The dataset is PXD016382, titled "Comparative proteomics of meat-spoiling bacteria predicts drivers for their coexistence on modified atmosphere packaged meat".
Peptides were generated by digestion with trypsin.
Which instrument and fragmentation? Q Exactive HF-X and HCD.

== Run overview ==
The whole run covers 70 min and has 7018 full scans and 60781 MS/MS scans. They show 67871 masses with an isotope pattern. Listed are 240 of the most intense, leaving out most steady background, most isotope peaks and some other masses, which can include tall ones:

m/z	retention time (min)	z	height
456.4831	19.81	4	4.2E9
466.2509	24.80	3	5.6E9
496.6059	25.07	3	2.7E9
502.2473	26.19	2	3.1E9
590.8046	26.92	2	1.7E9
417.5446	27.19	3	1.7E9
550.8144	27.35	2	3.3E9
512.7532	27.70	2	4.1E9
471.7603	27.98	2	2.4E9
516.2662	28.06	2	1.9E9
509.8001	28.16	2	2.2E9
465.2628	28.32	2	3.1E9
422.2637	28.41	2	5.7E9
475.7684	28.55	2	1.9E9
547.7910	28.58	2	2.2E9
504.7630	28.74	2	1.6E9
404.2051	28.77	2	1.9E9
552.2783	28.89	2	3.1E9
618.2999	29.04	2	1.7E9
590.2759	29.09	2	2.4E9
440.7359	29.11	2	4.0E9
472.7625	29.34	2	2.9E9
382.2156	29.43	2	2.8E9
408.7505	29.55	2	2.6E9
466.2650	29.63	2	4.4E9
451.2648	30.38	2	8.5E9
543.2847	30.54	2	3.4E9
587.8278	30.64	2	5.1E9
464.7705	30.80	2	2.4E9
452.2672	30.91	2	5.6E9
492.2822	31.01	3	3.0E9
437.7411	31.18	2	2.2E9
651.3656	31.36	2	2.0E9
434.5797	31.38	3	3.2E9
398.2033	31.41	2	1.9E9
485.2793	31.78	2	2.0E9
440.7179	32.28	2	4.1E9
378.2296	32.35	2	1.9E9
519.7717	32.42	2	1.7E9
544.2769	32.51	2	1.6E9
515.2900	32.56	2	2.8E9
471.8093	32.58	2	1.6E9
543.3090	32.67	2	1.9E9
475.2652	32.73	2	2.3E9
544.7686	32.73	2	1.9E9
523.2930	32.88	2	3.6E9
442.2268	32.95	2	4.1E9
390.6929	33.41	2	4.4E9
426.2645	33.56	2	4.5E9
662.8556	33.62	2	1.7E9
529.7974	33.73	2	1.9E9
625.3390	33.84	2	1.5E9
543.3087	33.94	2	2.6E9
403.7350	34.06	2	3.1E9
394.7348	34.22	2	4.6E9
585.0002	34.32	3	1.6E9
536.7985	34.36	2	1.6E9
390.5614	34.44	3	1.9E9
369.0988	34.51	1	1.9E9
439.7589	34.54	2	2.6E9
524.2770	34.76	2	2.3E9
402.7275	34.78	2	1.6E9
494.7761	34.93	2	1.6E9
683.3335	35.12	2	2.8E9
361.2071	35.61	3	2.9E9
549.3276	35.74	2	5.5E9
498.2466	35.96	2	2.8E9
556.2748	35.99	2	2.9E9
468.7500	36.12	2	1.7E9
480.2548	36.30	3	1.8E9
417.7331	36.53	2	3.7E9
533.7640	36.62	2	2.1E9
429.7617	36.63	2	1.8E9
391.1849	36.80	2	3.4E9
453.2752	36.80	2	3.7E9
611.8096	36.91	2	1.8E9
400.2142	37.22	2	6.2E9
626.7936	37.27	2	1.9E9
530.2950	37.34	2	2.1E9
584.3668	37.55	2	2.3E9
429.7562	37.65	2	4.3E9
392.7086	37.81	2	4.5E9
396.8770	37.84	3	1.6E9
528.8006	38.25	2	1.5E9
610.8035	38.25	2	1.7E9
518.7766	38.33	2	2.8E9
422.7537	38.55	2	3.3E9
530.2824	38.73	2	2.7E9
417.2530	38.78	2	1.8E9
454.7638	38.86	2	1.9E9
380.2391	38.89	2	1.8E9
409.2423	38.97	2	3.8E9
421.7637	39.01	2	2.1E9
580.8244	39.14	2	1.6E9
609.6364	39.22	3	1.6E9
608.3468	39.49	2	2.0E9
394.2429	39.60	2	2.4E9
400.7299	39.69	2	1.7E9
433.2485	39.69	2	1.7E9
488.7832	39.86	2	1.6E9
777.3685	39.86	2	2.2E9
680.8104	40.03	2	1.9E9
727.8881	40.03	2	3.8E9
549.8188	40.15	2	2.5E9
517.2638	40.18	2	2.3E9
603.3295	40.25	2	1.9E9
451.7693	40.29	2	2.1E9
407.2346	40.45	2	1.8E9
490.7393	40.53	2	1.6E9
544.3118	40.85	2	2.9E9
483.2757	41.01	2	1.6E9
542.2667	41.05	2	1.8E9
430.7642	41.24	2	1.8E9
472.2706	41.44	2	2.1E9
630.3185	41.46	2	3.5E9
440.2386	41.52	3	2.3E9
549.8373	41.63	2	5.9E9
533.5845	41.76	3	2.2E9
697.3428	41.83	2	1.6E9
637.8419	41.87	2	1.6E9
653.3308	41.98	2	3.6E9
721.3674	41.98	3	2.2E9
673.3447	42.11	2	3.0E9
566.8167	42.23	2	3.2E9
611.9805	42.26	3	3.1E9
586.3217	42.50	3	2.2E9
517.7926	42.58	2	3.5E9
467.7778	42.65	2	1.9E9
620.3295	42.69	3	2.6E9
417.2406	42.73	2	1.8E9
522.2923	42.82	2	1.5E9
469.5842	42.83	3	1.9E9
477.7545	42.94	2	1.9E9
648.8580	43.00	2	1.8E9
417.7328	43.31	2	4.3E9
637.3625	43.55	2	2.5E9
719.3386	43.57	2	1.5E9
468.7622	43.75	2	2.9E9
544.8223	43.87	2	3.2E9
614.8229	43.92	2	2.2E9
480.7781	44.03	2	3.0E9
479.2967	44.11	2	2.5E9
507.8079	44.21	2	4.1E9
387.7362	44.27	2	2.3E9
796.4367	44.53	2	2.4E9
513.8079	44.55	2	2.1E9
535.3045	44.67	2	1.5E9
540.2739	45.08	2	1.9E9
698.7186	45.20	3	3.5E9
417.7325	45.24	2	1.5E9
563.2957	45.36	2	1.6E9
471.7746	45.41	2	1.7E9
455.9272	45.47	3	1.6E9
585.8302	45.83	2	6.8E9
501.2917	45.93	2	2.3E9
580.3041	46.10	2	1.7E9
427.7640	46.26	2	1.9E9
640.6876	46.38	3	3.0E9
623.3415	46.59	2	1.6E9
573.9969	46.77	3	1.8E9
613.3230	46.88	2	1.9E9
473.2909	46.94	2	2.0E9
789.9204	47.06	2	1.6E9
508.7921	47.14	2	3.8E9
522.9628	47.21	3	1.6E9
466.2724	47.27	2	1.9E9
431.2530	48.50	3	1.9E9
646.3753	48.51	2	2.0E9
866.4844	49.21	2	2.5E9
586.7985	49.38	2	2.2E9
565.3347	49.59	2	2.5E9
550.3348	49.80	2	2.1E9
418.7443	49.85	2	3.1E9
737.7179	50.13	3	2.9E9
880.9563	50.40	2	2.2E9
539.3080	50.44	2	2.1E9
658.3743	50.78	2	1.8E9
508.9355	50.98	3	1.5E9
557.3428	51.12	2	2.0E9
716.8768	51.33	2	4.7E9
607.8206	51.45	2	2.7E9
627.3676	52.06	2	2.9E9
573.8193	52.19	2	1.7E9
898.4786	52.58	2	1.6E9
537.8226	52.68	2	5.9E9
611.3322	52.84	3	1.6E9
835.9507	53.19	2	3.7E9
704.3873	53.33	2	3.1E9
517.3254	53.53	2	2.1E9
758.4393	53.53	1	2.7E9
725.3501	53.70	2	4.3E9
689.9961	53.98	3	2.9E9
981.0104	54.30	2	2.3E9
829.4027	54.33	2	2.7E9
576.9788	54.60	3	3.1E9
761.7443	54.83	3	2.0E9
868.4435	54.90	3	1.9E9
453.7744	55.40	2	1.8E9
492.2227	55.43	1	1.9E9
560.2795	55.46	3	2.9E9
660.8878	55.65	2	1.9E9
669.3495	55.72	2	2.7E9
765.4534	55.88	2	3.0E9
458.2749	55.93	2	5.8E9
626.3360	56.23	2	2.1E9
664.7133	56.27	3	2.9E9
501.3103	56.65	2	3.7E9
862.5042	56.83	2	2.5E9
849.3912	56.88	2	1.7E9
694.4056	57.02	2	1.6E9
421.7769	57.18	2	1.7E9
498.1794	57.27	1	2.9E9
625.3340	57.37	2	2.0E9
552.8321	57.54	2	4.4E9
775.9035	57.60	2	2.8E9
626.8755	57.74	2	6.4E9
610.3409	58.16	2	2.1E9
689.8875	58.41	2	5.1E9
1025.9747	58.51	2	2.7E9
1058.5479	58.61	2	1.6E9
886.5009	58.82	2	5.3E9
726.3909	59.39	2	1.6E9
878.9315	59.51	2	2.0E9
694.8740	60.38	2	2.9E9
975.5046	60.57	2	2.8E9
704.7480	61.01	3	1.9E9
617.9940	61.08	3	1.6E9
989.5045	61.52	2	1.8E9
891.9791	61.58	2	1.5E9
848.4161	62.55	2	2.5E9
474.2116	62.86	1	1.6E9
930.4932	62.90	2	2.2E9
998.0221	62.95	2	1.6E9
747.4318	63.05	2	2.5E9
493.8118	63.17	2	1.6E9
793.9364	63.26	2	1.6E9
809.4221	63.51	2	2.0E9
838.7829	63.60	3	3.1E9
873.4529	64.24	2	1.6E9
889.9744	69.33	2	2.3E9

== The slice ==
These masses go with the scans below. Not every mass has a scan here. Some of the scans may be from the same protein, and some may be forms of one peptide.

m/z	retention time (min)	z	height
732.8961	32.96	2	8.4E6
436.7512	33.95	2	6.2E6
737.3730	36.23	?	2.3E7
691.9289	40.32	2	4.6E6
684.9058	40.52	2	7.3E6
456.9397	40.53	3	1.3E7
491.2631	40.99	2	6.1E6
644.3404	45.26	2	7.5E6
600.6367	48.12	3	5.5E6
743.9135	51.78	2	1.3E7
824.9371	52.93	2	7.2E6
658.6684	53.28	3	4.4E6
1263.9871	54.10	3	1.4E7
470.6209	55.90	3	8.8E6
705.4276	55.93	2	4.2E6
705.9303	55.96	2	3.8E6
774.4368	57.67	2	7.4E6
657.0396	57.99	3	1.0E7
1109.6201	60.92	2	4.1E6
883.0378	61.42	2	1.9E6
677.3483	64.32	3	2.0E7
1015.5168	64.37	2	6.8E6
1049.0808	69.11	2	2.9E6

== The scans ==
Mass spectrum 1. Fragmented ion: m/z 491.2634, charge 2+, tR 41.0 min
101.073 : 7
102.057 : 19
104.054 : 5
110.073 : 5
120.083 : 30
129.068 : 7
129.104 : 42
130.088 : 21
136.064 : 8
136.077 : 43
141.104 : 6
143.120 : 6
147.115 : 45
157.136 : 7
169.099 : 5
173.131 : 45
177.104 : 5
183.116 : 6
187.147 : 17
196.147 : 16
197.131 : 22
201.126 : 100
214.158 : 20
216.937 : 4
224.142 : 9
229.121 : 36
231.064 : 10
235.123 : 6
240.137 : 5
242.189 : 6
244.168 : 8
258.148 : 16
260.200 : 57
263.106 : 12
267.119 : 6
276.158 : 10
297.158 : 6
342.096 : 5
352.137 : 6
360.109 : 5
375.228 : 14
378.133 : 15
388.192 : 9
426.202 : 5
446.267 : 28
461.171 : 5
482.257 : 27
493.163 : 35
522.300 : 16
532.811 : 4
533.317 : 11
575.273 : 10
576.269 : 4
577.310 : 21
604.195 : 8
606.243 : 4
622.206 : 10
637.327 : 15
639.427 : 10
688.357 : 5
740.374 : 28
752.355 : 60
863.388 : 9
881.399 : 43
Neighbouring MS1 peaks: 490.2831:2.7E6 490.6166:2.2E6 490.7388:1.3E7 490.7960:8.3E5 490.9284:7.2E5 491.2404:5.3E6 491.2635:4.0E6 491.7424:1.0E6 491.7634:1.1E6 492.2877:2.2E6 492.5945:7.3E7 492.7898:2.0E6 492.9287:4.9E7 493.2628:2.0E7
Assignment: QIYMGIEK
Confidence: very strong
Assigned peaks:
mz,ion
101.073,a1
102.057,Imm-E
104.054,Imm-M
129.104,y1-18
130.088,y1-17
136.077,Imm-Y
147.115,y1
214.158,a2
224.142,b2-18
258.148,y2-18
276.158,y2
352.137,int(YMG)
388.192,b3-17
446.267,y4
482.257,parent-18^2
575.273,b5-18
577.310,y5
688.357,b6-18
740.374,y6
Likely interfering peptide: VEDDFDIK [z=2] - b2 229.121, y2 260.200, y3 375.228, y4 522.300, y5 637.327, y6 752.355, y7 881.399

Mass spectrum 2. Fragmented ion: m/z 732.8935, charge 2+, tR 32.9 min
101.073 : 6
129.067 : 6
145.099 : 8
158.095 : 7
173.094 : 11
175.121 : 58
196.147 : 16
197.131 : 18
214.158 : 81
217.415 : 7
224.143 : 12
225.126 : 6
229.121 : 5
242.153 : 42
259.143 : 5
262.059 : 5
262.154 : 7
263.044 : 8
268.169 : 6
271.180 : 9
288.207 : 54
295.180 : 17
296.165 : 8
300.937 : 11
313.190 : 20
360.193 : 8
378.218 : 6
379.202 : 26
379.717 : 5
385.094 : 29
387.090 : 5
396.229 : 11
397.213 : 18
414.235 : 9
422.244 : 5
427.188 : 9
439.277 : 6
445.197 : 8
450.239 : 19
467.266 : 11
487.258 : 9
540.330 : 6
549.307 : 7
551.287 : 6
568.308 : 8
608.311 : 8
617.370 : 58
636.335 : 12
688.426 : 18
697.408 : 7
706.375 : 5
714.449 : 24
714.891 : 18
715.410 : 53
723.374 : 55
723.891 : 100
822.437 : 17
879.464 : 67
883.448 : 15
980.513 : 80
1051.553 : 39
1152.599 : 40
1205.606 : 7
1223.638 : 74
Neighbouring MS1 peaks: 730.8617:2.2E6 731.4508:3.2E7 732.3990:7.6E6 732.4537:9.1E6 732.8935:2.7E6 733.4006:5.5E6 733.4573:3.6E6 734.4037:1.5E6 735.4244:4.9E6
Assignment: QIATATGVSSSTVSR
Confidence: very strong
Assigned peaks:
mz,ion
101.073,a1
145.099,int(AT-28)
158.095,y1-17
173.094,int(AT)
175.121,y1
214.158,a2
224.143,b2-18
225.126,b2-17
242.153,b2
262.154,y2
295.180,b3-18
296.165,b3-17
313.190,b3
396.229,b4-18
397.213,b4-17
414.235,b4
467.266,b5-18
549.307,y5
568.308,b6-18
636.335,y6
723.374,y7
723.891,parent-18^2
822.437,y8
879.464,y9
980.513,y10
1051.553,y11
1152.599,y12
1223.638,y13

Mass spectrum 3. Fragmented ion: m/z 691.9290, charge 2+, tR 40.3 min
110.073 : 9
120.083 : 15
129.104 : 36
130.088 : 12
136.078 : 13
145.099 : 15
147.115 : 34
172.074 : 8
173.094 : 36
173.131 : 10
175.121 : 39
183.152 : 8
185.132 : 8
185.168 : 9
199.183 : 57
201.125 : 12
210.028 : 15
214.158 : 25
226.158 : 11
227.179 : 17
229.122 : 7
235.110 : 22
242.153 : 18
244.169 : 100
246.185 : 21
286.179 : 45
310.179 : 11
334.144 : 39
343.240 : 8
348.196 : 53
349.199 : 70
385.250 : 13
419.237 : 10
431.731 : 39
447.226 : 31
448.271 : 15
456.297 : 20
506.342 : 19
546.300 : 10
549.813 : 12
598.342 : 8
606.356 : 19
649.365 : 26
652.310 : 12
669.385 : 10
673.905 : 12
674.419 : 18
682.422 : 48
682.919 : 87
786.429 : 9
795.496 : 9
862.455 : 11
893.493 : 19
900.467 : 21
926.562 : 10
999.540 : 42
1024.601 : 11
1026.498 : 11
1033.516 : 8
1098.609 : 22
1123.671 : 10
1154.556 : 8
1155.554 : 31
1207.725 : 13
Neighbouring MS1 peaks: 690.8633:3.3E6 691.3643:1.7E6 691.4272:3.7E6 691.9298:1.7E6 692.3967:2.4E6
Assignment: unidentified

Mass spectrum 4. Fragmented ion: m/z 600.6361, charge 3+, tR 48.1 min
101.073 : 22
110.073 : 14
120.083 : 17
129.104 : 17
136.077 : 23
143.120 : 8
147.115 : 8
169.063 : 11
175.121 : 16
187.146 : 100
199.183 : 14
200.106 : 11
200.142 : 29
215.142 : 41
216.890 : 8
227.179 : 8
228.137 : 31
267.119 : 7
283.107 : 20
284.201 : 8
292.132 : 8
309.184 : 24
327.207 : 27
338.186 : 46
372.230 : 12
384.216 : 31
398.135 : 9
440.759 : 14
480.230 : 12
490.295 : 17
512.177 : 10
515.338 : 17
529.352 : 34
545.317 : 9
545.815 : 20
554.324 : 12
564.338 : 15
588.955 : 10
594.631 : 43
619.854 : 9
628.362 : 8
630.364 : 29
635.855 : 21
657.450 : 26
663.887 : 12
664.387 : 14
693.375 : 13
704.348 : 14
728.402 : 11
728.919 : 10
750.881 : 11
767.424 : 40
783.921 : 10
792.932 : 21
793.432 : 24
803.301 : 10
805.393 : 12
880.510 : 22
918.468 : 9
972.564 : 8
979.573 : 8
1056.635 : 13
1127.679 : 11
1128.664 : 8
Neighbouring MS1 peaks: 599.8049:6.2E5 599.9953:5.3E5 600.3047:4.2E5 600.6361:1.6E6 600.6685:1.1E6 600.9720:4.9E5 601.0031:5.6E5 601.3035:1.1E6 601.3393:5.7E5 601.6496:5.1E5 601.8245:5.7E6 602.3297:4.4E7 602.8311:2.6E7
Assignment: QGNDDYQVLHDINLR
Confidence: very strong
Assigned peaks:
mz,ion
101.073,a1
110.073,Imm-H
136.077,Imm-Y
169.063,b2-17
175.121,y1
283.107,b3-17
384.216,y6^2
398.135,b4-17
440.759,y7^2
490.295,y8^2
512.177,b5-18
515.338,y4
545.317,y9-18^2
545.815,y9-17^2
554.324,y9^2
594.631,parent-18^3
630.364,y5
635.855,y10^2
693.375,y11^2
750.881,y12^2
767.424,y6
803.301,b7-18
880.510,y7
979.573,y8

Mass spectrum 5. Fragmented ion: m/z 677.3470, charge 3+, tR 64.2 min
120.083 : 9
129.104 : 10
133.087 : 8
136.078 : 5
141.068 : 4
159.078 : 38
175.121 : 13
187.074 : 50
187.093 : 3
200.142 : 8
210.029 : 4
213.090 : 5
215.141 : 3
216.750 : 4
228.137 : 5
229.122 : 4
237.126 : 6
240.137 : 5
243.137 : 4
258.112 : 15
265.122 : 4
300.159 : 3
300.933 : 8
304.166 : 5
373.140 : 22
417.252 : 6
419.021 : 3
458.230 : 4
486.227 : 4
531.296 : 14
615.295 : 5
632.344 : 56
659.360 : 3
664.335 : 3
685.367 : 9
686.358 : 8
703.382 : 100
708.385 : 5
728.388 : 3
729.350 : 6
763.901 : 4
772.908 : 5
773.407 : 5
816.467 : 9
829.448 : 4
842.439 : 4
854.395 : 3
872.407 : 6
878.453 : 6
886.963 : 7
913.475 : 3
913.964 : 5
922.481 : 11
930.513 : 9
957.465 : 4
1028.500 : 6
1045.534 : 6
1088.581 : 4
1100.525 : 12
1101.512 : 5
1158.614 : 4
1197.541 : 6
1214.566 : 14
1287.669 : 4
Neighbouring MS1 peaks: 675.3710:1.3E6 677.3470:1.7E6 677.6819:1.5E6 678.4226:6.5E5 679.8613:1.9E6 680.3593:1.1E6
Assignment: DAADIEKELDNIATNLER
Confidence: very strong
Assigned peaks:
mz,ion
159.078,a2
175.121,y1
187.074,b2
200.142,int(NI-28)
215.141,int(IE-28)
228.137,int(NI)
229.122,int(DI)
243.137,int(IE)
258.112,b3
300.159,int(ADI)
304.166,y2
373.140,b4
417.252,y3
458.230,a5
486.227,b5
531.296,y4
632.344,y5
664.335,b12^2
685.367,y6-18
686.358,y6-17
703.382,y6
708.385,y12^2
763.901,y13-18^2
772.908,y13^2
773.407,y13^2 iso1
816.467,y7
829.448,y14^2
854.395,b8-18
872.407,b8
878.453,y15-17^2
886.963,y15^2
913.475,y8-17
913.964,y16-17^2
922.481,y16^2
930.513,y8
1028.500,y9-17
1045.534,y9
1100.525,b10
1158.614,y10
1197.541,b11-17
1214.566,b11
1287.669,y11

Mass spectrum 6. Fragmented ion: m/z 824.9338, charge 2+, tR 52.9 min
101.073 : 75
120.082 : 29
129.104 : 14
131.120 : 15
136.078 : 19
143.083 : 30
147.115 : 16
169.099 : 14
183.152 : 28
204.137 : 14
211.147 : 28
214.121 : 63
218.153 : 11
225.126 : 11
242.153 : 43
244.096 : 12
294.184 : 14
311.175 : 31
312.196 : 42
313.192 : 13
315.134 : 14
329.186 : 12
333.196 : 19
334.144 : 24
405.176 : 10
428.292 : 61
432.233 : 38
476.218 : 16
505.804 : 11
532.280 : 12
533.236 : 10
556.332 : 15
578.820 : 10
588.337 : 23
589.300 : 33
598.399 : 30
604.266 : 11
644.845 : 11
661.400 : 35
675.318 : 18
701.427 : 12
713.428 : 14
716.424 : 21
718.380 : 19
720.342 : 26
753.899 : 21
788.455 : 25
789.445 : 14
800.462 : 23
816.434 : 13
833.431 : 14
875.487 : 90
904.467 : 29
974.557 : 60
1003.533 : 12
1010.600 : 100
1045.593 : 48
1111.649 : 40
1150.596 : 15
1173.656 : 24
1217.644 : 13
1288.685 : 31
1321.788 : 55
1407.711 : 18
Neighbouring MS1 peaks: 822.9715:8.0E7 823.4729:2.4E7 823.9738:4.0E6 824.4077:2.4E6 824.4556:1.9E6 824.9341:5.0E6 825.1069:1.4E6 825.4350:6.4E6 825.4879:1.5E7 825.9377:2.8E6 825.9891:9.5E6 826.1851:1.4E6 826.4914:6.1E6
Assignment: IQAGEFVAIMGPSGSGK
Confidence: very strong
Assigned peaks:
mz,ion
101.073,Imm-Q
120.082,Imm-F
129.104,y1-18
147.115,y1
204.137,y2
225.126,b2-17
242.153,b2
313.192,b3
532.280,y6
589.300,y7
720.342,y8
816.434,b8
833.431,y9
904.467,y10
1003.533,y11
1150.596,y12
1407.711,y15

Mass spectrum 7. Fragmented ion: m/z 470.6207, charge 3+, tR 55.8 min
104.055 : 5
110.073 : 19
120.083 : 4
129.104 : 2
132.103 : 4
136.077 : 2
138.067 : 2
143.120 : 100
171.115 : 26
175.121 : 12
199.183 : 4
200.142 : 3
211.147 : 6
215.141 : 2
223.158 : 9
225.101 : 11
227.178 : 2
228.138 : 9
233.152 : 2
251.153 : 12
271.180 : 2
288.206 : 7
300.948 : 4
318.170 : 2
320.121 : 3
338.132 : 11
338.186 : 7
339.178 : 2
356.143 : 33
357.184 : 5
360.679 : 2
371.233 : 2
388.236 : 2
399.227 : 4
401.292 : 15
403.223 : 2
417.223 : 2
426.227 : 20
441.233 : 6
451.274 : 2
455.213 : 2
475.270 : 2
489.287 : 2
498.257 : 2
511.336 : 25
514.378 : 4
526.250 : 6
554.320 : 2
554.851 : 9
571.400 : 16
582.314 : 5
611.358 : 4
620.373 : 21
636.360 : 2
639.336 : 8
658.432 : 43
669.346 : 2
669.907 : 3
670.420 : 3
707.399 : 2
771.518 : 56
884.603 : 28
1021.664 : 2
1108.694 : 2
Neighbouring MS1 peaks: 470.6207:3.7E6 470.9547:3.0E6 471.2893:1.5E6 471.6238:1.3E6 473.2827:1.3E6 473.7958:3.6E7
Assignment: AVMSHIISGLLIR
Confidence: very strong
Assigned peaks:
mz,ion
104.055,Imm-M
110.073,Imm-H
143.120,a2
171.115,b2
175.121,y1
199.183,int(II-28)
223.158,int(HI-28)
225.101,int(SH)
227.178,int(II)
251.153,int(HI)
271.180,y2-17
288.206,y2
338.132,int(MSH-18)
338.186,int(SHI)
356.143,int(MSH)
371.233,int(IISG)
401.292,y3
451.274,int(SHII)
455.213,int(VMSH)
498.257,a5
511.336,y9^2
514.378,y4
526.250,b5
554.851,y10^2
571.400,y5
620.373,y11^2
639.336,b6
658.432,y6
669.907,y12^2
771.518,y7
884.603,y8
1021.664,y9
1108.694,y10

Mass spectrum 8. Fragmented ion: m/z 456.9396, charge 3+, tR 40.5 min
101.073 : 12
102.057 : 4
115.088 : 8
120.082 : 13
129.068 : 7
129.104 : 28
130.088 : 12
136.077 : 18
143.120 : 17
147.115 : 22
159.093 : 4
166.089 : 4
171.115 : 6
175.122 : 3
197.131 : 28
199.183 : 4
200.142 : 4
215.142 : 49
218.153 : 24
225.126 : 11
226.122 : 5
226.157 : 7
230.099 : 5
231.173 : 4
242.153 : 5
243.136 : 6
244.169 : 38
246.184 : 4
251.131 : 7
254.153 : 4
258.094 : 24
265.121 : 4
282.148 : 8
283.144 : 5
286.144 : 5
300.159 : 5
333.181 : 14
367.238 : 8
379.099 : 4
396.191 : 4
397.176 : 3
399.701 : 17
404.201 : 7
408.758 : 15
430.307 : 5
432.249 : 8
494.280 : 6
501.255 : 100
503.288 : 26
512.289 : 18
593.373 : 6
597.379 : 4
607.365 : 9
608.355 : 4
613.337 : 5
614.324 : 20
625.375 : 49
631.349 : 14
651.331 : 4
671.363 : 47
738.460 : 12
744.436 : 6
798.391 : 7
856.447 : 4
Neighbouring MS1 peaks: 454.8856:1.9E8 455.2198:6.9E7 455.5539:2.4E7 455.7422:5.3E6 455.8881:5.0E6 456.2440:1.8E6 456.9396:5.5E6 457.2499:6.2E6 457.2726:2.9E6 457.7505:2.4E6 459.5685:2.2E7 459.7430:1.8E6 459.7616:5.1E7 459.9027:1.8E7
Assignment: KPNATILQAVDAK
Confidence: very strong
Assigned peaks:
mz,ion
101.073,Imm-Q
129.104,y1-18
130.088,y1-17
147.115,y1
200.142,y2-18
218.153,y2
226.157,b2
283.144,int(PNA)
286.144,int(AVD)
333.181,y3
432.249,y4
494.280,b5-18
503.288,y5
512.289,b5
597.379,a6
607.365,b6-18
613.337,y6-18
614.324,y6-17
625.375,b6
631.349,y6
738.460,b7
744.436,y7

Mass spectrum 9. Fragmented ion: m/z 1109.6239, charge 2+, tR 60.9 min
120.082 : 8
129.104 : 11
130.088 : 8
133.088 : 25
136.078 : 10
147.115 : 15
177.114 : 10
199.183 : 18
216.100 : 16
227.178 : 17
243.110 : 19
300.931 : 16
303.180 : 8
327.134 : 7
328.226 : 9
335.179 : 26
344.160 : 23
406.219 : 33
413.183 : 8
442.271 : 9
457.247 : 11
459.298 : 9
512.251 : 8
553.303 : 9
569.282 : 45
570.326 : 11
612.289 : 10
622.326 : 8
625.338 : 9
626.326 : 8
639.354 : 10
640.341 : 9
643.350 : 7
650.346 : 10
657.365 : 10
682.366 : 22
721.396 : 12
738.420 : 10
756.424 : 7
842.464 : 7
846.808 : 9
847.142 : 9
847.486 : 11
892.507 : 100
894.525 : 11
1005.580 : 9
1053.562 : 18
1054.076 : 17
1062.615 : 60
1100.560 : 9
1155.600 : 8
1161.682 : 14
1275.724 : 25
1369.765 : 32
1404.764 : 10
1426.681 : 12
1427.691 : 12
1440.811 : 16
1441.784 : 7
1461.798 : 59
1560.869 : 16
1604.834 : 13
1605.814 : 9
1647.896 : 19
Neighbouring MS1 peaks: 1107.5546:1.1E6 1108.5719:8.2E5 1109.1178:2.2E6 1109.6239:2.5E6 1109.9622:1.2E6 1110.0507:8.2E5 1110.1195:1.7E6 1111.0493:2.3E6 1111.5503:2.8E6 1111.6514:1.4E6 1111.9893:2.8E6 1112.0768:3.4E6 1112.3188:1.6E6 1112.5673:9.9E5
Assignment: LITNQSVGENVGLPLLYAGMK selected as M+1
Confidence: very strong
Assigned peaks:
mz,ion
129.104,y1-18
130.088,y1-17
136.078,Imm-Y
147.115,y1
199.183,a2
216.100,int(TN)
227.178,b2
243.110,int(NQ)
328.226,b3
335.179,y3
344.160,int(TNQ)
406.219,y4
442.271,b4
457.247,int(ITNQ)
553.303,b5-17
569.282,y5
570.326,b5
639.354,b6-18
640.341,b6-17
657.365,b6
682.366,y6
738.420,b7-18
756.424,b7
892.507,y8
1005.580,y9
1062.615,y10
1155.600,b11
1161.682,y11
1275.724,y12
1404.764,y13
1461.798,y14
1560.869,y15
1647.896,y16

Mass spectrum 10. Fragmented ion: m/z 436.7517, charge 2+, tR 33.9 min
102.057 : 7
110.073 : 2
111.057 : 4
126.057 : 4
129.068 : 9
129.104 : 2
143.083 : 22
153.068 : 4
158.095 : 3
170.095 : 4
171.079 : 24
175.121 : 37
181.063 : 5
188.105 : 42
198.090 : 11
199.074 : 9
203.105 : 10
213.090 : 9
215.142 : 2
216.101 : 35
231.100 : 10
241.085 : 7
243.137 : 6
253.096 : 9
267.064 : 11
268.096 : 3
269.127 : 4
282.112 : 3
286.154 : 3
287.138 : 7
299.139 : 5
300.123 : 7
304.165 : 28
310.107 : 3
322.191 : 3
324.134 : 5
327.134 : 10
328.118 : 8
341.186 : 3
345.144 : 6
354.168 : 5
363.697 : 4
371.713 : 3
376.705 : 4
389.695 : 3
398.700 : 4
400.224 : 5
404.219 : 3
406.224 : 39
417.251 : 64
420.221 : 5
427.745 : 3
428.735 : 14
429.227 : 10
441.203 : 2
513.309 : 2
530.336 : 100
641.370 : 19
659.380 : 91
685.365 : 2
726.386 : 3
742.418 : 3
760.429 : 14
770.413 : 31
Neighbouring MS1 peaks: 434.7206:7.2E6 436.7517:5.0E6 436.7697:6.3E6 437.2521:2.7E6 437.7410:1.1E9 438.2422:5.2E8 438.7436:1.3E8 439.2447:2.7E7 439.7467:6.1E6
Assignment: QNIIDAAK
Confidence: weak
Assigned peaks:
mz,ion
404.219,y4
427.745,parent-18^2
726.386,b7

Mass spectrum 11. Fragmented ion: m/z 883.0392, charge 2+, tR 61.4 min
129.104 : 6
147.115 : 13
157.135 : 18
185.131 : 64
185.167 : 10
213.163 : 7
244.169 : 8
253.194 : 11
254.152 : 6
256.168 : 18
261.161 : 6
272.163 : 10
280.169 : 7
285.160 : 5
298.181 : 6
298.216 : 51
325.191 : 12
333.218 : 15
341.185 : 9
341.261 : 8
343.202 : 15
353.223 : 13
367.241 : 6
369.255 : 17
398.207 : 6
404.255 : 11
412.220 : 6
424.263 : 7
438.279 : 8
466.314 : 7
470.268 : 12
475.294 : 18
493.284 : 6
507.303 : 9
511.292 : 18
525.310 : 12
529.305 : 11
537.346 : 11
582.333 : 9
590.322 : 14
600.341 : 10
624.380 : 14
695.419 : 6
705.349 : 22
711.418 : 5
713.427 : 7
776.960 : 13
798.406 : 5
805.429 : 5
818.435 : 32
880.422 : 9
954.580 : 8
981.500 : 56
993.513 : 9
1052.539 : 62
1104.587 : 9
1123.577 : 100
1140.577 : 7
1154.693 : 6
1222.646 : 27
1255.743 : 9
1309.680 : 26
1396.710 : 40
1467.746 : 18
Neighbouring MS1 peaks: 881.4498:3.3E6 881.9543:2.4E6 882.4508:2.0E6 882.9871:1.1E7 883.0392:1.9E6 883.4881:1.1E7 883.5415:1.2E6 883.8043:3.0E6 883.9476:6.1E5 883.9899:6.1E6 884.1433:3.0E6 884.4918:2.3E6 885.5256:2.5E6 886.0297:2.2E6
Assignment: IVPSLTTVELNPLALGK
Confidence: moderate
Assigned peaks:
mz,ion
129.104,y1-18
147.115,y1
185.167,a2
213.163,b2
695.419,y7-17
776.960,y15^2
954.580,y9
1154.693,y11
1255.743,y12

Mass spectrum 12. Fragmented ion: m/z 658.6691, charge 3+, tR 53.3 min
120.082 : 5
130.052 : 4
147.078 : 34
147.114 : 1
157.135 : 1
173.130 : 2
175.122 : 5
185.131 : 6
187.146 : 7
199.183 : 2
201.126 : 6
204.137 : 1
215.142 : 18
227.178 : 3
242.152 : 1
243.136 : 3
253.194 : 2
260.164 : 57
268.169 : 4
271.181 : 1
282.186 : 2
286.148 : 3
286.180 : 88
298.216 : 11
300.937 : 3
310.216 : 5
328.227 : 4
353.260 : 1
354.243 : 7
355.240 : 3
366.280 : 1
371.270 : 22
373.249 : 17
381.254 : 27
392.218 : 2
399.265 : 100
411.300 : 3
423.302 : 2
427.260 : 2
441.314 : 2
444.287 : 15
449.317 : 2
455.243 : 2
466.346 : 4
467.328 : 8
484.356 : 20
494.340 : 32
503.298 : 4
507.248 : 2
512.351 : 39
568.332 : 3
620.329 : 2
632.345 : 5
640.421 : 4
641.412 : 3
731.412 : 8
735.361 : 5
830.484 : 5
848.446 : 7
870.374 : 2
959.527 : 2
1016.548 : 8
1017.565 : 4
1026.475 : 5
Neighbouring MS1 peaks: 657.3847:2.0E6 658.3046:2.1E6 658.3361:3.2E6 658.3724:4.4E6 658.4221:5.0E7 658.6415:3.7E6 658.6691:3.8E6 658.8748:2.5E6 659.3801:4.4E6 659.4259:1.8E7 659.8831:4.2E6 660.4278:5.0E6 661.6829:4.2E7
Assignment: HIGFIGGDNDVLDLDGTSK selected as M+1
Confidence: strong
Assigned peaks:
mz,ion
120.082,Imm-F
147.114,y1
392.218,y4
455.243,b4
507.248,y5
568.332,b5
620.329,y6
735.361,y7
848.446,y8
1026.475,b10

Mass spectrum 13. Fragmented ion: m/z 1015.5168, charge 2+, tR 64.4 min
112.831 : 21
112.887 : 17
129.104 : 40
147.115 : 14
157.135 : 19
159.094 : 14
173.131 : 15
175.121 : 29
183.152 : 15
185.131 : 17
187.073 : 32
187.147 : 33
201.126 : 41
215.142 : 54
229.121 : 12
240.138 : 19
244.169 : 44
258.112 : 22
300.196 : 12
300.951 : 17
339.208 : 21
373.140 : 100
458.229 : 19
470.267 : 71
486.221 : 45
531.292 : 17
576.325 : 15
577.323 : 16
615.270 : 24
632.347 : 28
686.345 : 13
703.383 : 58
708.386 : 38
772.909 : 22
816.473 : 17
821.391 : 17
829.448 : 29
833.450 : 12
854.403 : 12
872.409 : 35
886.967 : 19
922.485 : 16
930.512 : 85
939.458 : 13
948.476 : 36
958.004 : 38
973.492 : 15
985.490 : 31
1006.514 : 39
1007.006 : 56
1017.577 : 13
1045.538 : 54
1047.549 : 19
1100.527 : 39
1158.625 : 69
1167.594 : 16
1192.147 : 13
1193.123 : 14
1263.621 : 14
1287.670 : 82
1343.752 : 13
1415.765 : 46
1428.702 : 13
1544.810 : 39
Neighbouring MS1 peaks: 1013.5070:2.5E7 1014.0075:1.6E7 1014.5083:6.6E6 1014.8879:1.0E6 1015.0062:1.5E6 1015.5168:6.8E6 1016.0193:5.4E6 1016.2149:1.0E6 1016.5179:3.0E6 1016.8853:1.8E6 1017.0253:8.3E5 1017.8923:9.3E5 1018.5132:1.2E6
The same neutral mass as scan 5, in a different charge state and at about the same time. Shared peaks include scan 5's y9, y10, y11, y12^2, y13^2, y14^2, y15^2 and y16^2.
Assignment: DAADIEKELDNIATNLER
Confidence: very strong
Assigned peaks:
mz,ion
157.135,int(IA-28)
175.121,y1
185.131,int(IA)
187.073,b2
201.126,int(DI-28)
229.121,int(DI)
258.112,b3
373.140,b4
458.229,a5
486.221,b5
531.292,y4
615.270,b6
632.347,y5
703.383,y6
708.386,y12^2
772.909,y13^2
816.473,y7
829.448,y14^2
854.403,b8-18
872.409,b8
886.967,y15^2
922.485,y16^2
930.512,y8
958.004,y17^2
985.490,b9
1006.514,parent-18^2
1007.006,parent-17^2
1045.538,y9
1100.527,b10
1158.625,y10
1287.670,y11
1415.765,y12
1544.810,y13

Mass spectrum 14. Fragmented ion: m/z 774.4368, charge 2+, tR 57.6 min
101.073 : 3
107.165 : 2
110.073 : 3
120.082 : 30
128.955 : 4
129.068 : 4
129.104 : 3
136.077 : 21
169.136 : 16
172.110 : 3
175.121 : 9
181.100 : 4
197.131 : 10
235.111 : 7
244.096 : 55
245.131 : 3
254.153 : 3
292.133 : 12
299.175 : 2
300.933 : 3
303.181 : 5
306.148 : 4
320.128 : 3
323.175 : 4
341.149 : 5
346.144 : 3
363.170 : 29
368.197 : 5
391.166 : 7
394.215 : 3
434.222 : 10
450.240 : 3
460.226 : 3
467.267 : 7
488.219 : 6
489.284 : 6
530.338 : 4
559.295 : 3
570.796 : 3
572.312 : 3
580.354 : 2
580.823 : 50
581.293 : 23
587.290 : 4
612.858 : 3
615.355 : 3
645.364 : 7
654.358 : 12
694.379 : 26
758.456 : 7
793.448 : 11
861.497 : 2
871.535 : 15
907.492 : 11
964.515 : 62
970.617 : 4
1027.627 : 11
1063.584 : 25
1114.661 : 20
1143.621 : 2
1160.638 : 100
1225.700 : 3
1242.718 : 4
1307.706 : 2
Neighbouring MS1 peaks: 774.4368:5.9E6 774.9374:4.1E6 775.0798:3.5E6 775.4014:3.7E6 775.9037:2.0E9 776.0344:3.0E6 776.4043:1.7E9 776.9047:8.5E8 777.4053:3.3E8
Assignment: AAYQSGVLIDEIIR
Confidence: very strong
Assigned peaks:
mz,ion
101.073,Imm-Q
136.077,Imm-Y
175.121,y1
306.148,b3
530.338,y4
612.858,y11-18^2
645.364,y5
758.456,y6
871.535,y7
1027.627,y9
1114.661,y10
1225.700,y11-17
1242.718,y11

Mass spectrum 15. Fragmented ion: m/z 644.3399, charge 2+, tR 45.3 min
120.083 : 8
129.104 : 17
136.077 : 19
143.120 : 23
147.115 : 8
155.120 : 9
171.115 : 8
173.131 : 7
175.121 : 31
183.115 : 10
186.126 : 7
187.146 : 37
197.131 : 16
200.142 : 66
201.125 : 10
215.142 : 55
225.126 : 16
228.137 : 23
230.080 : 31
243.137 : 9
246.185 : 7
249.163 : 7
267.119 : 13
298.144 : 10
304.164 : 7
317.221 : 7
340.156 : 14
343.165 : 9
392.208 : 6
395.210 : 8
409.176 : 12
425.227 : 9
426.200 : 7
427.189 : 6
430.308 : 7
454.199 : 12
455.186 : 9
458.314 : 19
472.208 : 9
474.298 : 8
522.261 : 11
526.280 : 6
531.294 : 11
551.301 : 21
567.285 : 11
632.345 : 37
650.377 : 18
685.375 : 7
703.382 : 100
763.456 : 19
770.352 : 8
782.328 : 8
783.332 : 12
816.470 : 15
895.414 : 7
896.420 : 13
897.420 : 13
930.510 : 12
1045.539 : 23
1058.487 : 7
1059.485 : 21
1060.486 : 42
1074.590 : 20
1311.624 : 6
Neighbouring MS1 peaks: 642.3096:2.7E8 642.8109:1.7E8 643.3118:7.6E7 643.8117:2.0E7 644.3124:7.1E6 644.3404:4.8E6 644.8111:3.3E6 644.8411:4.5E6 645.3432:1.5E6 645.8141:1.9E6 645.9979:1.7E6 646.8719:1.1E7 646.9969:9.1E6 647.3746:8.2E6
Compared with scan 13, the neutral mass is about 742.35 Da lighter. The peaks in common include that scan's y1, y4, y5, y6, y7, y8 and y9. Moved by the same mass: scan 13's b9 to 243.137 (b2 here).
Assignment: ELDNIATNLER
Confidence: very strong
Assigned peaks:
mz,ion
175.121,y1
215.142,a2
225.126,b2-18
243.137,b2
304.164,y2
340.156,b3-18
343.165,int(LDN)
454.199,b4-18
455.186,b4-17
472.208,b4
531.294,y4
567.285,b5-18
632.345,y5
685.375,y6-18
703.382,y6
816.470,y7
930.510,y8
1045.539,y9

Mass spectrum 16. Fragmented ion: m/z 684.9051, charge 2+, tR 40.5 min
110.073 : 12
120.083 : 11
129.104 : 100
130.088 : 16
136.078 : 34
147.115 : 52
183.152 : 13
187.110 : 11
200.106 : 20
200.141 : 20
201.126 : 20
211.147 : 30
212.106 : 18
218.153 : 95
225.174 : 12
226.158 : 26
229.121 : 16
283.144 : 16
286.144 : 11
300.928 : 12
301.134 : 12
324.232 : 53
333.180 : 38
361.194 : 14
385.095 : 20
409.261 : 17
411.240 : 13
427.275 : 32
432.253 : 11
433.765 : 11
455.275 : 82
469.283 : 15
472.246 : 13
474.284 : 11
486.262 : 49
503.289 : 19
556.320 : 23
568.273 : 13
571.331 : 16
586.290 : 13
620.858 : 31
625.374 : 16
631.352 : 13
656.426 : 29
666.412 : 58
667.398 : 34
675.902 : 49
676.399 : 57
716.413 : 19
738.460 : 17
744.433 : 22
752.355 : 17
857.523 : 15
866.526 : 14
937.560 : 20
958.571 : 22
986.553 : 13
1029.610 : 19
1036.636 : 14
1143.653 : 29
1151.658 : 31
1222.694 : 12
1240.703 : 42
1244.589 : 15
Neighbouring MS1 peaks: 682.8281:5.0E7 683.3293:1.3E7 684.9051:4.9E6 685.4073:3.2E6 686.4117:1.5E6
Same neutral mass as scan 8, at another charge and at about the same time. The peaks in common include scan 8's b7, y1, y2, y3, y4, y5, y6 and y7.
Assignment: KPNATILQAVDAK
Confidence: very strong
Assigned peaks:
mz,ion
129.104,y1-18
130.088,y1-17
147.115,y1
200.106,int(QA)
200.141,y2-18
201.126,y2-17
212.106,int(PN)
218.153,y2
226.158,b2
283.144,int(PNA)
286.144,int(AVD)
333.180,y3
411.240,b4
432.253,y4
433.765,b8^2
469.283,b9^2
486.262,y5-17
503.289,y5
620.858,y12^2
625.374,b6
631.352,y6
675.902,parent-18^2
676.399,parent-17^2
738.460,b7
744.433,y7
857.523,y8
866.526,b8
937.560,b9
958.571,y9
1029.610,y10
1036.636,b10
1143.653,y11
1151.658,b11
1222.694,b12
1240.703,y12

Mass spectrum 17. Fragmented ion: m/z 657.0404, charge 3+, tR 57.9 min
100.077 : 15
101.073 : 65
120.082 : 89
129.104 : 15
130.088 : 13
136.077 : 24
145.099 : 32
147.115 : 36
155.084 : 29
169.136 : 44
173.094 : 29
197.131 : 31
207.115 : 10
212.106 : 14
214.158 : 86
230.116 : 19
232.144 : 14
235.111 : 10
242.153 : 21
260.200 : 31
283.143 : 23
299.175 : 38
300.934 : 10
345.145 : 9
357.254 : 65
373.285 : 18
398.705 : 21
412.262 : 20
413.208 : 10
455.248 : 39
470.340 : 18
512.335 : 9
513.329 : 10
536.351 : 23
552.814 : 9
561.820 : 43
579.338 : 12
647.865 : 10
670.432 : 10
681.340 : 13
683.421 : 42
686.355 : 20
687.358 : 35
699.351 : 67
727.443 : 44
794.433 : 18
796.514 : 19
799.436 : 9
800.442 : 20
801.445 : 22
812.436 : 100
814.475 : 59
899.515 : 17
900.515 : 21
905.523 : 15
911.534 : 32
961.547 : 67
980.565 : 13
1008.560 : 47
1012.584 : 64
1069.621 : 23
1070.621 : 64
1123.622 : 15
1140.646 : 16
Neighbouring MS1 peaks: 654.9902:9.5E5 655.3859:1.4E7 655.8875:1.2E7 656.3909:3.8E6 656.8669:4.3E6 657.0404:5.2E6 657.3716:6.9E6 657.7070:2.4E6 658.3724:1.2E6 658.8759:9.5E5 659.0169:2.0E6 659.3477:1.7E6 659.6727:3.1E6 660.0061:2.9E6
Assignment: EANRLDIPVFSGAELPLK
Confidence: very strong
Assigned peaks:
mz,ion
120.082,Imm-F
129.104,y1-18
130.088,y1-17
147.115,y1
173.094,a2
260.200,y2
345.145,int(SGAE)
357.254,y3
455.248,b8^2
470.340,y4
579.338,y11^2
681.340,b6-18
699.351,b6
727.443,y7
812.436,b7
814.475,y8
911.534,y17-18^2
961.547,y9
980.565,a9
1008.560,b9
1140.646,y11-17

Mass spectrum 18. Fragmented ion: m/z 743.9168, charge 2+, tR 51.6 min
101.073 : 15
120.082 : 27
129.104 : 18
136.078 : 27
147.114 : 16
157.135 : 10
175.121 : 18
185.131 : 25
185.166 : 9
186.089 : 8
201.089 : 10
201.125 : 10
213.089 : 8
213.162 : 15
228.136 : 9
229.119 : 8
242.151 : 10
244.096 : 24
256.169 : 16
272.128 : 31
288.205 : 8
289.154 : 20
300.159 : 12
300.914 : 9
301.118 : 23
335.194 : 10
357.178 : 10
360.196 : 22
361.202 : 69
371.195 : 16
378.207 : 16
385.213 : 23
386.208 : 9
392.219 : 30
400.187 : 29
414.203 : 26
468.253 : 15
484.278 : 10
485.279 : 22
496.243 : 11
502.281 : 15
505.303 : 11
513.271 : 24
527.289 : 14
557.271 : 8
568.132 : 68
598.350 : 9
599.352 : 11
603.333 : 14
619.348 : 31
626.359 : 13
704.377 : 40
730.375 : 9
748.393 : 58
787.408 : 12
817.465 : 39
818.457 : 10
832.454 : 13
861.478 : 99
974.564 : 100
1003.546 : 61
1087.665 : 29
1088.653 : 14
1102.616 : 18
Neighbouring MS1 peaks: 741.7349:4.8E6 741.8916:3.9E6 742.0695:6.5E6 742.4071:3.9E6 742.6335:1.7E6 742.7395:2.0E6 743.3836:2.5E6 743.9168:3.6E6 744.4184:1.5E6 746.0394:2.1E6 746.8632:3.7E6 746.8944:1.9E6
Assignment: VGDQLLLENIGSTK
Confidence: very strong
Assigned peaks:
mz,ion
101.073,Imm-Q
129.104,a2
147.114,y1
272.128,b3
301.118,int(GDQ)
335.194,y3
357.178,int(DQL)
392.219,y4
400.187,b4
414.203,int(GDQL)
485.279,a5
496.243,b5-17
505.303,y5
513.271,b5
599.352,y11-18^2
619.348,y6
626.359,b6
730.375,y7-18
748.393,y7
861.478,y8
974.564,y9

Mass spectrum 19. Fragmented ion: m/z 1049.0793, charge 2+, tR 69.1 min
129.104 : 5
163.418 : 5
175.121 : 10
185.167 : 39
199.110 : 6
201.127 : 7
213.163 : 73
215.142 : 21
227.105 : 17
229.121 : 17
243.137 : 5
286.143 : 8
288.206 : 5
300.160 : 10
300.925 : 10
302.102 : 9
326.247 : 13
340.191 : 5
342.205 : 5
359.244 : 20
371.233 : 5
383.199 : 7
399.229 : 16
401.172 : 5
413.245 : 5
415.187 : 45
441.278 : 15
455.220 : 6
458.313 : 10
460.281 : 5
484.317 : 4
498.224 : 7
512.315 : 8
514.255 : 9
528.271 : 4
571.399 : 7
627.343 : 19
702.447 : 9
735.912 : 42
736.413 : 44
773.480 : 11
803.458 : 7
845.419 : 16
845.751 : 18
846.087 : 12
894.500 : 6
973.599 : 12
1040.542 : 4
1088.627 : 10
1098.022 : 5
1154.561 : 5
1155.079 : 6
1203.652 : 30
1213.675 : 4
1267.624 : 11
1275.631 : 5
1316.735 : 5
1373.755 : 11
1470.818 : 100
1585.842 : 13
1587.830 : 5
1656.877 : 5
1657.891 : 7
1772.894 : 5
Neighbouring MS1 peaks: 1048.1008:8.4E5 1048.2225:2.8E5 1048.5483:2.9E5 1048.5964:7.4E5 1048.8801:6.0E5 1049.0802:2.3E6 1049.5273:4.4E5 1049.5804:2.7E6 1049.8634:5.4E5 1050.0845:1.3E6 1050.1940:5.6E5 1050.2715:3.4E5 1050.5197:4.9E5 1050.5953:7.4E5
Assignment: VIIDADPGIDDSLAMLVALR
Confidence: very strong
Assigned peaks:
mz,ion
175.121,y1
185.167,a2
201.127,int(SL)
213.163,b2
229.121,int(ID)
286.143,int(GID)
288.206,y2
300.160,int(IDA)
302.102,int(DAD)
326.247,b3
342.205,int(IID)
359.244,y3
383.199,int(DPGI)
401.172,int(GIDD)
413.245,int(IIDA)
415.187,int(IDAD)
441.278,b4
458.313,y4
484.317,a5
498.224,int(PGIDD)
512.315,b5
571.399,y5
627.343,b6
702.447,y6
735.912,y14^2
736.413,y14^2 iso1
773.480,y7
894.500,b9
973.599,y9
1088.627,y10
1203.652,y11
1316.735,y12
1373.755,y13
1470.818,y14
1585.842,y15
1656.877,y16
1657.891,y16 iso1

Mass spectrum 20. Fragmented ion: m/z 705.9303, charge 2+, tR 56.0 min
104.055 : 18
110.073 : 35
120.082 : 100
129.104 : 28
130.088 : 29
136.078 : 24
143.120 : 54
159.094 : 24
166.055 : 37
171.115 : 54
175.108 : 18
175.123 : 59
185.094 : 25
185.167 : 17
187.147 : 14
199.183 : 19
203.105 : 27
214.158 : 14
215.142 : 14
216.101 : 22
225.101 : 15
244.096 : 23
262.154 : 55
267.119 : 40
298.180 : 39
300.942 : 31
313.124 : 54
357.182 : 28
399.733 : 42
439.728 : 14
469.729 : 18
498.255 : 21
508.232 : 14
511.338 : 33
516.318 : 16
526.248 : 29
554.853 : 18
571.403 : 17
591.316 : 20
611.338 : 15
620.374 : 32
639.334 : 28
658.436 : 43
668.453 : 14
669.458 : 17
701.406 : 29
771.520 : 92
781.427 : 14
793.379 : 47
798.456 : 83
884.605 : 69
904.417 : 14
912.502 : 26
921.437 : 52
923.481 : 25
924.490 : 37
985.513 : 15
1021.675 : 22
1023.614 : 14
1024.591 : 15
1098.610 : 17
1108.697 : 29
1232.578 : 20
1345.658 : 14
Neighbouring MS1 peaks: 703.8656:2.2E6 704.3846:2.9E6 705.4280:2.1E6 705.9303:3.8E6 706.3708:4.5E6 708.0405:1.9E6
Assignment: AVMSHIISGLLIR selected as M+1
Confidence: very strong
Assigned peaks:
mz,ion
104.055,Imm-M
110.073,Imm-H
143.120,a2
171.115,b2
175.123,y1
498.255,a5
511.338,y9^2
526.248,b5
554.853,y10^2
571.403,y5
611.338,a6
620.374,y11^2
639.334,b6
658.436,y6
771.520,y7
884.605,y8
1021.675,y9
1108.697,y10

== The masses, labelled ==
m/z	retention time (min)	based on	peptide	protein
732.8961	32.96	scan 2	QIATATGVSSSTVSR	LacI family DNA-binding transcriptional regulator (A0ABS7V310)
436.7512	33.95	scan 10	QNIIDAAK (uncertain)	LacI family DNA-binding transcriptional regulator (A0ABS7V310), if the peptide is right
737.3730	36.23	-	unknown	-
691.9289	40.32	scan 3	unknown	-
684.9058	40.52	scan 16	KPNATILQAVDAK	Nucleoside hydrolase (A0AB35G1V9)
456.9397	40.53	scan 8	KPNATILQAVDAK	Nucleoside hydrolase (A0AB35G1V9)
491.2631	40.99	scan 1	QIYMGIEK	LacI family DNA-binding transcriptional regulator (A0ABS7V310)
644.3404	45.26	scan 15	ELDNIATNLER	Nucleoside hydrolase (A0AB35G1V9)
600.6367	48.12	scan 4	QGNDDYQVLHDINLR	ABC transporter ATP-binding protein (A0AB35FYN5)
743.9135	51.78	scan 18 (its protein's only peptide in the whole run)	VGDQLLLENIGSTK	YibE/F family protein (A0AB35FXM9) (rests on one peptide)
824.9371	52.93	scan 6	IQAGEFVAIMGPSGSGK	ABC transporter ATP-binding protein (A0AB35FYN5)
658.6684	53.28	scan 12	HIGFIGGDNDVLDLDGTSK selected as M+1	LacI family DNA-binding transcriptional regulator (A0ABS7V310)
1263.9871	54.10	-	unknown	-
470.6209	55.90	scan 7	AVMSHIISGLLIR	Nucleoside hydrolase (A0AB35G1V9)
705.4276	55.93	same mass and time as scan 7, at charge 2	AVMSHIISGLLIR	Nucleoside hydrolase (A0AB35G1V9)
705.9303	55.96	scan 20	AVMSHIISGLLIR selected as M+1	Nucleoside hydrolase (A0AB35G1V9)
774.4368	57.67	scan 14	AAYQSGVLIDEIIR	LacI family DNA-binding transcriptional regulator (A0ABS7V310)
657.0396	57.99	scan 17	EANRLDIPVFSGAELPLK	Nucleoside hydrolase (A0AB35G1V9)
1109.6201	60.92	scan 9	LITNQSVGENVGLPLLYAGMK selected as M+1	ABC transporter ATP-binding protein (A0AB35FYN5)
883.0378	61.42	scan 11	IVPSLTTVELNPLALGK (uncertain)	LacI family DNA-binding transcriptional regulator (A0ABS7V310), if the peptide is right
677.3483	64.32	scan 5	DAADIEKELDNIATNLER	Nucleoside hydrolase (A0AB35G1V9)
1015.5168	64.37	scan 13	DAADIEKELDNIATNLER	Nucleoside hydrolase (A0AB35G1V9)
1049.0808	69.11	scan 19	VIIDADPGIDDSLAMLVALR	a variant or close relative of Nucleoside hydrolase (A0AB35G1V9)

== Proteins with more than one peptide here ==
- Scans 1, 2, 12 and 14: 4 peptides of LacI family DNA-binding transcriptional regulator (KIJ07_03290, A0ABS7V310). These scans cover residues 6-20, 81-102 and 176-194 of its 336 residues. Scans 10 and 11 may belong here too.
- Scans 4, 6 and 9: 3 peptides of ABC transporter ATP-binding protein (KII88_04105, A0AB35FYN5). These scans cover residues 13-44 and 94-114 of its 229 residues.
- Scans 5, 7, 8, 13, 15, 16, 17, 19 and 20: 6 peptides of Nucleoside hydrolase (KII88_09260, A0AB35G1V9) or of its close relatives.